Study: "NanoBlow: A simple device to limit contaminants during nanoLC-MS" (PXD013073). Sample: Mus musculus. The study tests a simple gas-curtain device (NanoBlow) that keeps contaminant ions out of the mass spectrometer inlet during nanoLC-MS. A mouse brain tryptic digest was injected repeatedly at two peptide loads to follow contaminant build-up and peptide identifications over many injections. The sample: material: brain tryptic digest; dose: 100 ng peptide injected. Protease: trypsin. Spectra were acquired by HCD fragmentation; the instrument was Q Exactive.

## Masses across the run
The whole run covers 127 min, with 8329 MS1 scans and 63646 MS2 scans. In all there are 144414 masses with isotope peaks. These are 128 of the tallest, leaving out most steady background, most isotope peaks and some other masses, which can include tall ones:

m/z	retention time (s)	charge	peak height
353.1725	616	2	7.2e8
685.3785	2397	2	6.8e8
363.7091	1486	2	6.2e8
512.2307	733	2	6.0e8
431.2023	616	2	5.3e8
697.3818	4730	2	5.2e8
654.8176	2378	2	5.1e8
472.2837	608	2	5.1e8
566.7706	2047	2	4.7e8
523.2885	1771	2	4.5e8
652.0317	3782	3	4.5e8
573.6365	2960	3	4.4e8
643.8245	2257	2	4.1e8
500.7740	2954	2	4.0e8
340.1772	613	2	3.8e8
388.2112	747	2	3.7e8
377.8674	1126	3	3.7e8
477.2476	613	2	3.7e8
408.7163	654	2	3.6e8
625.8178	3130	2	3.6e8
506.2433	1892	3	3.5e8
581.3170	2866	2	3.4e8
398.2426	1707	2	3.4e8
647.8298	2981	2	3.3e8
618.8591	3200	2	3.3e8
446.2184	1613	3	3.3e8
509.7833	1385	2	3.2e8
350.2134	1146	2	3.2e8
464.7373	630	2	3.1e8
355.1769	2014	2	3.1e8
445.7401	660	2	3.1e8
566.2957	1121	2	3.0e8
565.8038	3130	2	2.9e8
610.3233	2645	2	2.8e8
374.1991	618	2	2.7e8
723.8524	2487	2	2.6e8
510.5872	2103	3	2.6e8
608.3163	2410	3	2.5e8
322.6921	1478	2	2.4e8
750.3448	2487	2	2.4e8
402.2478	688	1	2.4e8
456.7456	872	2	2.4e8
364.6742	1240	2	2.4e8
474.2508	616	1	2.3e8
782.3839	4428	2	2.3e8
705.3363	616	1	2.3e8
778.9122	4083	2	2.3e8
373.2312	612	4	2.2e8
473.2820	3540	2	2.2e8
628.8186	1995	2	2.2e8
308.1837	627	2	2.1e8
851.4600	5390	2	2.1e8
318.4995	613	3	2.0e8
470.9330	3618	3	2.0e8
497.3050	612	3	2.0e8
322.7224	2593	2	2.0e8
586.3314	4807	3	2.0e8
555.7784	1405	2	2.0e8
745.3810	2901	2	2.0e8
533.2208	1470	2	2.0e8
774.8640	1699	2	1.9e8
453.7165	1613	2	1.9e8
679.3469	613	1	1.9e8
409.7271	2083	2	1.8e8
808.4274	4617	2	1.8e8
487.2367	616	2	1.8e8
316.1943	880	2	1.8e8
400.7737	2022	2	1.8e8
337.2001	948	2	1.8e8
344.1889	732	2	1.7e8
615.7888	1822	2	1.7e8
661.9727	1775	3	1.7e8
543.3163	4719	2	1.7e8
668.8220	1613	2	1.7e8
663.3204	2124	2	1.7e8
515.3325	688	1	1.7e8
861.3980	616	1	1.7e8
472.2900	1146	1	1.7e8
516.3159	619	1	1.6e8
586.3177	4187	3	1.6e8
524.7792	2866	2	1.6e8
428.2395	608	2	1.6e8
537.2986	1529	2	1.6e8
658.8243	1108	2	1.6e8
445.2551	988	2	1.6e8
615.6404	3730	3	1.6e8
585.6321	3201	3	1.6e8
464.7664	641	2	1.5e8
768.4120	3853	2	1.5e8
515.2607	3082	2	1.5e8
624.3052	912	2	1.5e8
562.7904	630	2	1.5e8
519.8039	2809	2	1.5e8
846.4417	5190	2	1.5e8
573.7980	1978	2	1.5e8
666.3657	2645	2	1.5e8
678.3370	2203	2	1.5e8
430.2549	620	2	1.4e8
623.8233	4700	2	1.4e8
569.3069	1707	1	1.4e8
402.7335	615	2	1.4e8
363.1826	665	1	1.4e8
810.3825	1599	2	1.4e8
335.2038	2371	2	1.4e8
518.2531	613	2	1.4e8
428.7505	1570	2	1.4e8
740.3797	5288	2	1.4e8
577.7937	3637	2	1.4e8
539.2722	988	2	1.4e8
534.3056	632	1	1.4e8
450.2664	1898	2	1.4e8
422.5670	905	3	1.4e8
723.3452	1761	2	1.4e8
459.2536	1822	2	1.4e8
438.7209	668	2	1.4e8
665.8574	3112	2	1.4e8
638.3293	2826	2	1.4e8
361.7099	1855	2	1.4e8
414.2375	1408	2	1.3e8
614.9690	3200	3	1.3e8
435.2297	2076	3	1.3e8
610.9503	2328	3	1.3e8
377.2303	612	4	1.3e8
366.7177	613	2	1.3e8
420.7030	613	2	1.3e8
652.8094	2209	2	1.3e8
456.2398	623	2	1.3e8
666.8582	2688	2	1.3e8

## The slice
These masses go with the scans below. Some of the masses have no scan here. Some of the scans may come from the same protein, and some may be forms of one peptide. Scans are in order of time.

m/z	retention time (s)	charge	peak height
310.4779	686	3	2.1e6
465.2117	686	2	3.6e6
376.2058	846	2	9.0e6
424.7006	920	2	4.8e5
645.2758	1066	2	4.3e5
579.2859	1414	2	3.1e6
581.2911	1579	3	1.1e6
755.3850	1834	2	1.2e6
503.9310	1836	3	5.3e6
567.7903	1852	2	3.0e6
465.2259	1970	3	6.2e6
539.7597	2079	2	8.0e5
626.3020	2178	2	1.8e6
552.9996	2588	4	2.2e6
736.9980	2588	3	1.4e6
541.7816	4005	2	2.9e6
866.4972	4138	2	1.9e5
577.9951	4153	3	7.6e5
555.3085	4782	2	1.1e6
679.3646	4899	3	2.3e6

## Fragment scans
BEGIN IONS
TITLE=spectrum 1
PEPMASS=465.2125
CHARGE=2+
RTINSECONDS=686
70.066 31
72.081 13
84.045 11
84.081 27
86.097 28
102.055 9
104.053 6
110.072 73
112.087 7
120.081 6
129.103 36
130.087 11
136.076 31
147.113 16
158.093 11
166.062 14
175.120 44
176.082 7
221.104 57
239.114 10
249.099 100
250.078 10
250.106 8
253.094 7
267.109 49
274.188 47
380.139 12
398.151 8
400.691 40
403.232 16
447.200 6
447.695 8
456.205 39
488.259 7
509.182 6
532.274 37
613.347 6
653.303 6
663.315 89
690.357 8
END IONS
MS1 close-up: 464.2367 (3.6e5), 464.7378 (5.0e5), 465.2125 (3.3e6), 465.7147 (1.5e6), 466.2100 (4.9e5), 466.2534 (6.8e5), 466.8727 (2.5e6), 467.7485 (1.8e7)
Best hit: EHMEEVR (very strong, 99%)
Source protein: Apolipoprotein E (Apoe, P08226)
Marked peaks: [(72.081, "imm V"), (84.045, "imm E-H2O"), (102.055, "a1+"), (104.053, "imm M"), (110.072, "imm H"), (112.087, "imm R-NH3"), (158.093, "y1-NH3+"), (175.120, "y1+"), (239.114, "a2+"), (249.099, "b2-H2O+"), (267.109, "b2+"), (274.188, "y2+"), (380.139, "b3-H2O+"), (398.151, "b3+"), (400.691, "y6++"), (403.232, "y3+"), (456.205, "parent-H2O++"), (509.182, "b4-H2O+"), (532.274, "y4+"), (663.315, "y5+")]

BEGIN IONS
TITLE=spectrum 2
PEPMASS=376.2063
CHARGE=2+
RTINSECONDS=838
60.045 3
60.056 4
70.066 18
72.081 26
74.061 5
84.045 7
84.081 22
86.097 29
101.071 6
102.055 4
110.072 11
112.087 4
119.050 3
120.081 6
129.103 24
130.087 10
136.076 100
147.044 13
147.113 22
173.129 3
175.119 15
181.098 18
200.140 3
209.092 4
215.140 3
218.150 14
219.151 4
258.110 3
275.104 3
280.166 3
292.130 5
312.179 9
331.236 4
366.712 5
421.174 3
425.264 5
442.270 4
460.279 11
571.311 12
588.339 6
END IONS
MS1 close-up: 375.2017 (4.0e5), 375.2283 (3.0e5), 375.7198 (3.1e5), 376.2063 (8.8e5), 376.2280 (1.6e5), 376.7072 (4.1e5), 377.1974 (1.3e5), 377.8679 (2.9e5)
Best hit: TM[Oxidation]TALAK (weak, 40%); or SFGELAK (very weak, 15%); or other (weak, 45%)
Marked peaks for the leading candidate: [(74.061, "a1+"), (84.081, "imm K-NH3"), (86.097, "imm L/I"), (129.103, "y1-H2O+"), (130.087, "y1-NH3+"), (147.113, "y1+"), (200.140, "y2-H2O+"), (218.150, "y2+"), (219.151, "y2+ iso1"), (331.236, "y3+"), (421.174, "b4+")]

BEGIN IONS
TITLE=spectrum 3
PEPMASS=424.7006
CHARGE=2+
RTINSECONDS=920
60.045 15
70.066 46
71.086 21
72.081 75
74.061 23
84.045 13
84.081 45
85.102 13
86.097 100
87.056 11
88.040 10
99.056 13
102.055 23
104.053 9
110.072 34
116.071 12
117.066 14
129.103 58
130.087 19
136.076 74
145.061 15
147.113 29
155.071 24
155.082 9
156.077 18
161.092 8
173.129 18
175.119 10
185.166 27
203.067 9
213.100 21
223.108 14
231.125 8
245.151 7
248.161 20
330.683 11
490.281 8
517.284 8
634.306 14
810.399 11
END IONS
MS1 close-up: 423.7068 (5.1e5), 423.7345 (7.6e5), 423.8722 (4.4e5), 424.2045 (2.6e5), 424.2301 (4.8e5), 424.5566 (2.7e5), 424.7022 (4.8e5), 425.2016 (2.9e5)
Best hit: no reliable match

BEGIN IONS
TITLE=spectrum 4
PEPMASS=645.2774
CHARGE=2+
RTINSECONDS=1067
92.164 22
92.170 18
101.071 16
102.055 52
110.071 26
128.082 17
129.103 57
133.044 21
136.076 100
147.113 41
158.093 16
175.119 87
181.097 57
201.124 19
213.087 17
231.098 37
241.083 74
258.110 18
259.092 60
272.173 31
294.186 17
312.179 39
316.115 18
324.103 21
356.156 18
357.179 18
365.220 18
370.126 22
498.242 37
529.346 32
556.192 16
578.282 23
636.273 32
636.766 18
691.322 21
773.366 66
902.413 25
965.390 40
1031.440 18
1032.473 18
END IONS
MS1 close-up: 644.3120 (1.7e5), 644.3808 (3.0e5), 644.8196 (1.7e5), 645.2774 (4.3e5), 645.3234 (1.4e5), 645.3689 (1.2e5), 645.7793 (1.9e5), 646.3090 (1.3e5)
Best hit: EEEEGAFGEHR (very strong, 99%)
Source protein: Microtubule-associated protein 2 (Map2, P20357)
Marked peaks: [(102.055, "a1+"), (110.071, "imm H"), (158.093, "y1-NH3+"), (175.119, "y1+"), (231.098, "a2+"), (241.083, "b2-H2O+"), (258.110, "internal-EGA"), (259.092, "b2+"), (312.179, "y2+"), (316.115, "internal-EEG"), (370.126, "b3-H2O+"), (498.242, "y4+"), (556.192, "b5-H2O+"), (636.273, "parent-H2O++"), (636.766, "parent-NH3++"), (773.366, "y7+"), (902.413, "y8+")]

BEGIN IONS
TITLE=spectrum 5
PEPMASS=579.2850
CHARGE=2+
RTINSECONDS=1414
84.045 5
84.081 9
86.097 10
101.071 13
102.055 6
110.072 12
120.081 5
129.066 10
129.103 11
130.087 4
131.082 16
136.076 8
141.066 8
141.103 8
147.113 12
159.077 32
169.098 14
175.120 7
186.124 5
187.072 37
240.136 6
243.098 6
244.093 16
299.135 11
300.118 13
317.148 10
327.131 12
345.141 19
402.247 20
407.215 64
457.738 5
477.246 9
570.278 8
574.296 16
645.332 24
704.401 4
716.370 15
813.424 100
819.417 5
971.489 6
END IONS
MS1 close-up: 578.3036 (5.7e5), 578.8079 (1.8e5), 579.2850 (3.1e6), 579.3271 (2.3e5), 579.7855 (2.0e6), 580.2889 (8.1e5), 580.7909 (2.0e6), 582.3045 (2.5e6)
Best hit: GEGTPAAGDGLGR (very strong, 99%)
Source protein: Solute carrier family 12 member 2 (Slc12a2, P55012)
Marked peaks: [(84.045, "imm E-H2O"), (86.097, "imm L/I"), (101.071, "internal-AG-CO"), (102.055, "imm E"), (129.066, "internal-AG"), (141.103, "internal-PA-CO"), (159.077, "a2+"), (169.098, "internal-PA"), (175.120, "y1+"), (187.072, "b2+"), (240.136, "internal-PAA"), (244.093, "b3+"), (317.148, "a4+"), (327.131, "b4-H2O+"), (345.141, "b4+"), (402.247, "y4+"), (407.215, "y9++"), (457.738, "y10++"), (477.246, "y11-H2O++"), (570.278, "parent-H2O++"), (574.296, "y6+"), (645.332, "y7+"), (716.370, "y8+"), (813.424, "y9+"), (971.489, "y11+")]

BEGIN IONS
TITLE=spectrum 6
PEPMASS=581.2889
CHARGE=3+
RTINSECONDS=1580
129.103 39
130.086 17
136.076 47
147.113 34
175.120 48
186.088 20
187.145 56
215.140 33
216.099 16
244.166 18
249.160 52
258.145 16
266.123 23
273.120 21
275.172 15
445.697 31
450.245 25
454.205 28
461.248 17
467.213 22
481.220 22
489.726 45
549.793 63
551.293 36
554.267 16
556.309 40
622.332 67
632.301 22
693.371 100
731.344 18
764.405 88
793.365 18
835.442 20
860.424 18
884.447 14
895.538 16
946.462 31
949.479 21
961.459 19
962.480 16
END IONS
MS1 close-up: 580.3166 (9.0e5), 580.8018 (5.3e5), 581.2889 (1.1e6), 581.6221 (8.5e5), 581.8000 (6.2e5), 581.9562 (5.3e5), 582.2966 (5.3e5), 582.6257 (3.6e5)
Best hit: TGSQHGPQNAAAATFQR (very strong, 99%)
Source protein: Catenin delta-2 (Ctnnd2, O35927)
Marked peaks: [(175.120, "y1+"), (186.088, "internal-NA"), (216.099, "internal-SQ"), (266.123, "internal-QH"), (273.120, "internal-GSQ"), (445.697, "b9-NH3++"), (450.245, "y3+"), (454.205, "b9++"), (489.726, "b10++"), (551.293, "y4+"), (622.332, "y5+"), (693.371, "y6+"), (764.405, "y7+"), (793.365, "b8+"), (835.442, "y8+"), (949.479, "y9+")]

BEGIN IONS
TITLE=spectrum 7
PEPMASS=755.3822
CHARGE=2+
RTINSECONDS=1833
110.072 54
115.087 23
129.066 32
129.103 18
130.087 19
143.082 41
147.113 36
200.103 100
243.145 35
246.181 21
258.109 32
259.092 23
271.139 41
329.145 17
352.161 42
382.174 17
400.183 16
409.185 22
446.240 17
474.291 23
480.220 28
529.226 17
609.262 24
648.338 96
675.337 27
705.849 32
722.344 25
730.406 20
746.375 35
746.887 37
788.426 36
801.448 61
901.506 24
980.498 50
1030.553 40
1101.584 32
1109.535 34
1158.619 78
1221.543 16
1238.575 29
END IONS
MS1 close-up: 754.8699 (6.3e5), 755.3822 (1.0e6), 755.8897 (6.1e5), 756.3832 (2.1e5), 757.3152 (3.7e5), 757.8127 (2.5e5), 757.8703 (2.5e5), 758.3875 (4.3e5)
Best hit: VDHGAEIITQSPSR (strong, 90%)
Source protein: Microtubule-associated protein 2 (Map2, P20357)
Marked peaks: [(110.072, "imm H"), (129.066, "internal-GA"), (258.109, "internal-GAE"), (352.161, "b3+"), (400.183, "internal-QSPS"), (409.185, "b4+"), (446.240, "y4+"), (480.220, "b5+"), (609.262, "b6+"), (648.338, "y12++"), (675.337, "y6+"), (705.849, "y13++"), (722.344, "b7+"), (746.375, "parent-H2O++"), (788.426, "y7+"), (901.506, "y8+"), (1030.553, "y9+"), (1101.584, "y10+"), (1158.619, "y11+")]

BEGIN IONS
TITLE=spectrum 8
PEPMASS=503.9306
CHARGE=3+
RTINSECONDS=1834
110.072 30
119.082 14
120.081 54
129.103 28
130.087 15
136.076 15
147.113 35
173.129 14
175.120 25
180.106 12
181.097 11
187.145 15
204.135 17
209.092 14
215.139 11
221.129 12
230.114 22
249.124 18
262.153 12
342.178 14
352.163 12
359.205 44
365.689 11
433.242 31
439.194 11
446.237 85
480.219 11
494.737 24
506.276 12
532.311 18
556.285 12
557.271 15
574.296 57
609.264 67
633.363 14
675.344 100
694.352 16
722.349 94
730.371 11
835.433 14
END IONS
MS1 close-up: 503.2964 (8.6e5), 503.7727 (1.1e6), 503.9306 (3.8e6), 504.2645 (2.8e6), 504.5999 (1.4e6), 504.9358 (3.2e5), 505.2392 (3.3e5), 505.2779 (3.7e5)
The same neutral mass as scan 7, at another charge and at about the same time. Recurring here: that scan's b3+, b5+, b6+, b7+, y4+ and y6+.
Best hit: VDHGAEIITQSPSR (very strong, 99%)
Source protein: Microtubule-associated protein 2 (Map2, P20357)
Marked peaks: [(110.072, "imm H"), (175.120, "y1+"), (180.106, "y3++"), (187.145, "internal-IT-CO"), (215.139, "internal-IT"), (230.114, "internal-TQ"), (262.153, "y2+"), (342.178, "y3-NH3+"), (352.163, "b3+"), (359.205, "y3+"), (446.237, "y4+"), (480.219, "b5+"), (556.285, "y5-H2O+"), (557.271, "y5-NH3+"), (574.296, "y5+"), (609.264, "b6+"), (675.344, "y6+"), (694.352, "a7+"), (722.349, "b7+"), (835.433, "b8+")]

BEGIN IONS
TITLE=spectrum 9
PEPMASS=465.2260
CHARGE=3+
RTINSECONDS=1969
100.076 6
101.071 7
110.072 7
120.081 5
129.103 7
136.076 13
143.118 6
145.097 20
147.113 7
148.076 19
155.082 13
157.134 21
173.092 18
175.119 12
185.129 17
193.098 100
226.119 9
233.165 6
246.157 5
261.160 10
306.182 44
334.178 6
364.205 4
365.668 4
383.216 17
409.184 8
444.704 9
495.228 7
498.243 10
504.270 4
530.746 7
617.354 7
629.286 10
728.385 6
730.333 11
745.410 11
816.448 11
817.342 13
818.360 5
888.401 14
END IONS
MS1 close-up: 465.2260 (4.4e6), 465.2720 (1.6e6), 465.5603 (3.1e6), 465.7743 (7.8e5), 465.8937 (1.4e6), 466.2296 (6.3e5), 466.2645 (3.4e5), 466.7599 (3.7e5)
Best hit: [Carbamidomethyl]-YLATASTMDHAR (moderate, 70%); or other (very weak, 30%)
Source protein: Isoform 4 of Myelin basic protein (Mbp, P04370-4) (or a close relative), if the peptide is right
Marked peaks: [(110.072, "imm H"), (136.076, "imm Y"), (145.097, "internal-AT-CO"), (155.082, "internal-AT-H2O"), (157.134, "internal-LA-CO"), (173.092, "internal-AT"), (175.119, "y1+"), (185.129, "internal-LA"), (193.098, "a1+"), (246.157, "y2+"), (306.182, "a2+"), (334.178, "b2+"), (365.668, "y6++"), (383.216, "y3+"), (409.184, "y7++"), (444.704, "y8++"), (495.228, "y9++"), (498.243, "y4+"), (530.746, "y10++"), (629.286, "y5+"), (730.333, "y6+"), (888.401, "y8+")]

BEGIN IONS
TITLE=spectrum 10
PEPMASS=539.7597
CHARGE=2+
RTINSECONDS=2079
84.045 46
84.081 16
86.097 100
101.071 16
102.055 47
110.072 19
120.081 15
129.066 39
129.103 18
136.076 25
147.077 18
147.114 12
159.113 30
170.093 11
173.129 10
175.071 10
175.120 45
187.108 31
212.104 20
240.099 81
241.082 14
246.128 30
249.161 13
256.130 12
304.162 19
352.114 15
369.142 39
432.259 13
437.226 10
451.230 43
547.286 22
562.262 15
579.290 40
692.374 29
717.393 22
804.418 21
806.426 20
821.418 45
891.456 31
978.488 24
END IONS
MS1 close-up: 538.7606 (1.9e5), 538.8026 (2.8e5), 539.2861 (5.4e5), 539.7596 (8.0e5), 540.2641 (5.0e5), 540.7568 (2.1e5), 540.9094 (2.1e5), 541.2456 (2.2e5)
Best hit: EQELQFER (strong, 90%)
Source protein: Catenin delta-2 (Ctnnd2, O35927)
Marked peaks: [(84.045, "imm E-H2O"), (86.097, "imm L/I"), (101.071, "imm Q"), (102.055, "a1+"), (120.081, "imm F"), (175.120, "y1+"), (240.099, "b2-H2O+"), (241.082, "b2-NH3+"), (304.162, "y2+"), (369.142, "b3-H2O+"), (451.230, "y3+"), (562.262, "y4-NH3+"), (579.290, "y4+"), (692.374, "y5+"), (821.418, "y6+")]
Another precursor seems to contribute: VSSSGLDSLGR/2 at m/z 539.29, with b2+ 187.108, y4+ 432.259, y5+ 547.286, y7+ 717.393, y8+ 804.418, y9+ 891.456, y10+ 978.488

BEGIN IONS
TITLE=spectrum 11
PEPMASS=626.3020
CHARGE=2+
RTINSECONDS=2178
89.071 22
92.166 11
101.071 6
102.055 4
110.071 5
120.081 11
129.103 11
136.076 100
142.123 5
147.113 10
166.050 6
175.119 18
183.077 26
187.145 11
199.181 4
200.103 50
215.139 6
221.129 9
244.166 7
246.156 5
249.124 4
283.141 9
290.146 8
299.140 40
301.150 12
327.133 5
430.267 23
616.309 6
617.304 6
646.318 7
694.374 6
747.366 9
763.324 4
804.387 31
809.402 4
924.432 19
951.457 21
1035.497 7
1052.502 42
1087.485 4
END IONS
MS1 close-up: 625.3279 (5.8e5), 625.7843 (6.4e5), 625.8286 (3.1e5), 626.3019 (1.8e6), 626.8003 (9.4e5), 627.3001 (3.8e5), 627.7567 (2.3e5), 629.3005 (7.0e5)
Best hit: AQTFGTNLEDR (very strong, 99%)
Source protein: Microtubule-associated protein 2 (Map2, P20357)
Marked peaks: [(101.071, "imm Q"), (102.055, "imm E"), (120.081, "imm F"), (175.119, "y1+"), (183.077, "b2-NH3+"), (200.103, "b2+"), (221.129, "internal-TF-CO"), (249.124, "internal-TF"), (283.141, "b3-H2O+"), (290.146, "y2+"), (301.150, "b3+"), (617.304, "parent-H2O++"), (646.318, "y5+"), (747.366, "y6+"), (804.387, "y7+"), (951.457, "y8+"), (1052.502, "y9+")]

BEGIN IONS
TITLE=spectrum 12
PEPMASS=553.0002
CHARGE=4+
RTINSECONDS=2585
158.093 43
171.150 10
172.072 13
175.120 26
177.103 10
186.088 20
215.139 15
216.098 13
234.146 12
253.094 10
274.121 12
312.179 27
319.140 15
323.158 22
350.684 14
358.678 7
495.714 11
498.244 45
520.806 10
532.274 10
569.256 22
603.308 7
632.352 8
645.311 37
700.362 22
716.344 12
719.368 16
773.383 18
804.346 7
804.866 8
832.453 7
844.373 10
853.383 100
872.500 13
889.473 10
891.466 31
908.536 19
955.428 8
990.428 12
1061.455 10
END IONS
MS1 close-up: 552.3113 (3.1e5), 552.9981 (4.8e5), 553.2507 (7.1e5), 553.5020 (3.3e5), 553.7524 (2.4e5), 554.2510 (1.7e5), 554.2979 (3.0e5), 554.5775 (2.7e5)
Compared with scan 4, this peptide measures about 919.43 Da heavier. Shared peaks include that scan's y1+, y2+ and y4+.
Best hit: NANGFPYREEEEGAFGEHR (very strong, 99%)
Source protein: Microtubule-associated protein 2 (Map2, P20357)
Marked peaks: [(158.093, "a2+"), (172.072, "internal-NG"), (175.120, "y1+"), (186.088, "b2+"), (312.179, "y2+"), (319.140, "internal-NGF"), (323.158, "y5++"), (358.678, "y6++"), (498.244, "y4+"), (569.256, "y14+++"), (645.311, "y5+"), (716.344, "y6+"), (804.866, "y13++"), (844.373, "y14-H2O++"), (853.383, "y14++"), (955.428, "y16++")]

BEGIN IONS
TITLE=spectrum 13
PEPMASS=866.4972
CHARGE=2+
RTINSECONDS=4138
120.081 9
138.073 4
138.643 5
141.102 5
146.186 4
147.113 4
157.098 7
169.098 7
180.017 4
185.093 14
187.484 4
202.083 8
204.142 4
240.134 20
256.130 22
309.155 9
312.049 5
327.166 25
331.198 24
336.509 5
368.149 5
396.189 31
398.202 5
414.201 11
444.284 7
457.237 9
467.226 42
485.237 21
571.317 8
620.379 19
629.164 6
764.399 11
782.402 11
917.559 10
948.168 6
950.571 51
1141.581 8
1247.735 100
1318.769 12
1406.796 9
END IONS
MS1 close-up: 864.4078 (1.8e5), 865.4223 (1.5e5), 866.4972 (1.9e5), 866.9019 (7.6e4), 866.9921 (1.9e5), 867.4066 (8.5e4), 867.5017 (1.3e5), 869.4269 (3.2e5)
Best hit: SPAASAPSLPPAAAVLPSK (very strong, 99%)
Source protein: Reticulon-4 (Rtn4, Q99P72)
Marked peaks: [(141.102, "internal-PA-CO"), (147.113, "y1+"), (157.098, "a2+"), (169.098, "internal-PA"), (185.093, "b2+"), (240.134, "internal-PAA"), (256.130, "b3+"), (309.155, "b4-H2O+"), (327.166, "b4+"), (331.198, "y3+"), (396.189, "b5-H2O+"), (398.202, "internal-PAASA"), (414.201, "b5+"), (444.284, "y4+"), (467.226, "b6-H2O+"), (485.237, "b6+"), (764.399, "b9-H2O+"), (782.402, "b9+"), (950.571, "y10+"), (1247.735, "y13+"), (1318.769, "y14+")]

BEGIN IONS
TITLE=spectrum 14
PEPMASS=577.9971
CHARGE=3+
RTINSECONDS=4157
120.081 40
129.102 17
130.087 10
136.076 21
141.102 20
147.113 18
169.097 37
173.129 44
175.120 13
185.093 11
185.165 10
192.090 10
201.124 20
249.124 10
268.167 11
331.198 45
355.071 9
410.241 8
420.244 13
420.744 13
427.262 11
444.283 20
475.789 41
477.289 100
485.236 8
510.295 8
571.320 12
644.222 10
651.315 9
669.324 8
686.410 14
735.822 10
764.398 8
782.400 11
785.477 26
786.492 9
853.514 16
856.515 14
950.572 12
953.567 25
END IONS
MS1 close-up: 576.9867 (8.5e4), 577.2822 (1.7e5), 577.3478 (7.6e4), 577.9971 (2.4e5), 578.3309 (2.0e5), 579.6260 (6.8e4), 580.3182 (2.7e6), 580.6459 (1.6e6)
Same neutral mass as scan 13, at another charge and at about the same time. Shared peaks include scan 13's b2+, b6+, b9+, y1+, y3+, y4+ and y10+.
Best hit: SPAASAPSLPPAAAVLPSK (strong, 90%)
Source protein: Reticulon-4 (Rtn4, Q99P72)
Marked peaks: [(129.102, "y1-H2O+"), (130.087, "y1-NH3+"), (147.113, "y1+"), (185.093, "b2+"), (331.198, "y3+"), (410.241, "internal-PAAAV"), (427.262, "y9++"), (444.283, "y4+"), (475.789, "y10++"), (485.236, "b6+"), (651.315, "b8-H2O+"), (669.324, "b8+"), (764.398, "b9-H2O+"), (782.400, "b9+"), (853.514, "y9+"), (950.572, "y10+")]

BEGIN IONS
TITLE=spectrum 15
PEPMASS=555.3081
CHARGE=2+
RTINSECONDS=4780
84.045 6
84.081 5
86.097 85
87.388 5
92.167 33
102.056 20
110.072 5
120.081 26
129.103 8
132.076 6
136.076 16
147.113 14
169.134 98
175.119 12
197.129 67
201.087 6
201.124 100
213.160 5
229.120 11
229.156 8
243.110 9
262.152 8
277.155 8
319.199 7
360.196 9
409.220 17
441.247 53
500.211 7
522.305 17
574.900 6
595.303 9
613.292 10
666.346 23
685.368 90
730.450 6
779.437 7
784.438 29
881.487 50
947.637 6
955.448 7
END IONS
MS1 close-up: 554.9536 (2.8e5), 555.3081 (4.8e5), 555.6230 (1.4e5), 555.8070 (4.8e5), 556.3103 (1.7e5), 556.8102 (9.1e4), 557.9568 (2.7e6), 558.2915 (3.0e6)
Best hit: DIPVYLFSR (very strong, 99%)
Source protein: Glucose 1,6-bisphosphate synthase (Pgm2l1, Q8CAA7)
Marked peaks: [(86.097, "imm L/I"), (120.081, "imm F"), (136.076, "imm Y"), (169.134, "internal-PV-CO"), (175.119, "y1+"), (197.129, "internal-PV"), (201.124, "a2+"), (229.120, "b2+"), (262.152, "y2+"), (277.155, "internal-YL"), (360.196, "internal-PVY"), (409.220, "y3+"), (441.247, "y7++"), (522.305, "y4+"), (685.368, "y5+"), (784.438, "y6+"), (881.487, "y7+")]

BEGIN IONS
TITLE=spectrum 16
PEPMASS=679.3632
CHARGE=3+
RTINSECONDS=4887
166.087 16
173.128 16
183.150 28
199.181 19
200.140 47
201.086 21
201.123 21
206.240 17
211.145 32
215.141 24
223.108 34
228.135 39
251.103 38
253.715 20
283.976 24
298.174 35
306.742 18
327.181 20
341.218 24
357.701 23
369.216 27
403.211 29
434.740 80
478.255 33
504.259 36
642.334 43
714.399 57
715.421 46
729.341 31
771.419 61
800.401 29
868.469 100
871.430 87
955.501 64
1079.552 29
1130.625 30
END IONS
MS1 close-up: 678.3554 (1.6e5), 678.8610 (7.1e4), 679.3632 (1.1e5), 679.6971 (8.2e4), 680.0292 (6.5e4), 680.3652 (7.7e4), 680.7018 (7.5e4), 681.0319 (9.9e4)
Best hit: KDEWGLAAPISPGPLTPMR (strong, 90%)
Source protein: Microtubule-associated protein 2 (Map2, P20357)
Marked peaks: [(173.128, "internal-IS-CO"), (183.150, "internal-PI-CO"), (201.123, "internal-IS"), (211.145, "internal-PI"), (215.141, "internal-LT"), (298.174, "internal-PIS"), (357.701, "y6++"), (403.211, "y3+"), (434.740, "y8++"), (478.255, "y9++"), (504.259, "y4+"), (714.399, "y6+"), (771.419, "y7+"), (800.401, "b7+"), (868.469, "y8+"), (871.430, "b8+"), (955.501, "y9+")]

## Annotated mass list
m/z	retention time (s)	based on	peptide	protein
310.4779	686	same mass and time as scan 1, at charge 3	EHMEEVR	Apoe
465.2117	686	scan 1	EHMEEVR	Apoe
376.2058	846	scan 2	TM[Oxidation]TALAK (only a guess)	-
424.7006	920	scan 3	not assigned	-
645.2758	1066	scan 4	EEEEGAFGEHR	Map2
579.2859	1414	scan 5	GEGTPAAGDGLGR	Slc12a2
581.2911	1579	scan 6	TGSQHGPQNAAAATFQR	Ctnnd2
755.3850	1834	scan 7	VDHGAEIITQSPSR	Map2
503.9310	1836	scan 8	VDHGAEIITQSPSR	Map2
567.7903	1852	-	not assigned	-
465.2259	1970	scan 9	[Carbamidomethyl]-YLATASTMDHAR (uncertain)	Mbp (or a close relative), if the peptide is right
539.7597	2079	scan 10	EQELQFER	Ctnnd2
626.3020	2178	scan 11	AQTFGTNLEDR	Map2
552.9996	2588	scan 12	NANGFPYREEEEGAFGEHR	Map2
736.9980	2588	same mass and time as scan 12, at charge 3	NANGFPYREEEEGAFGEHR	Map2
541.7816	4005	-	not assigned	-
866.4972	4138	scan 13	SPAASAPSLPPAAAVLPSK	Rtn4
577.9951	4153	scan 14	SPAASAPSLPPAAAVLPSK	Rtn4
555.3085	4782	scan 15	DIPVYLFSR	Pgm2l1
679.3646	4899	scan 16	KDEWGLAAPISPGPLTPMR	Map2

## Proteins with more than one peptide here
- Scans 4, 7, 8, 11, 12 and 16: 5 peptides of Microtubule-associated protein 2 (Map2, P20357). These scans cover residues 44-62, 225-235, 273-291 and 1773-1786 of its 1828 residues.
- Scans 6 and 10: 2 peptides of Catenin delta-2 (Ctnnd2, O35927). These scans cover residues 57-64 and 469-485 of its 1247 residues.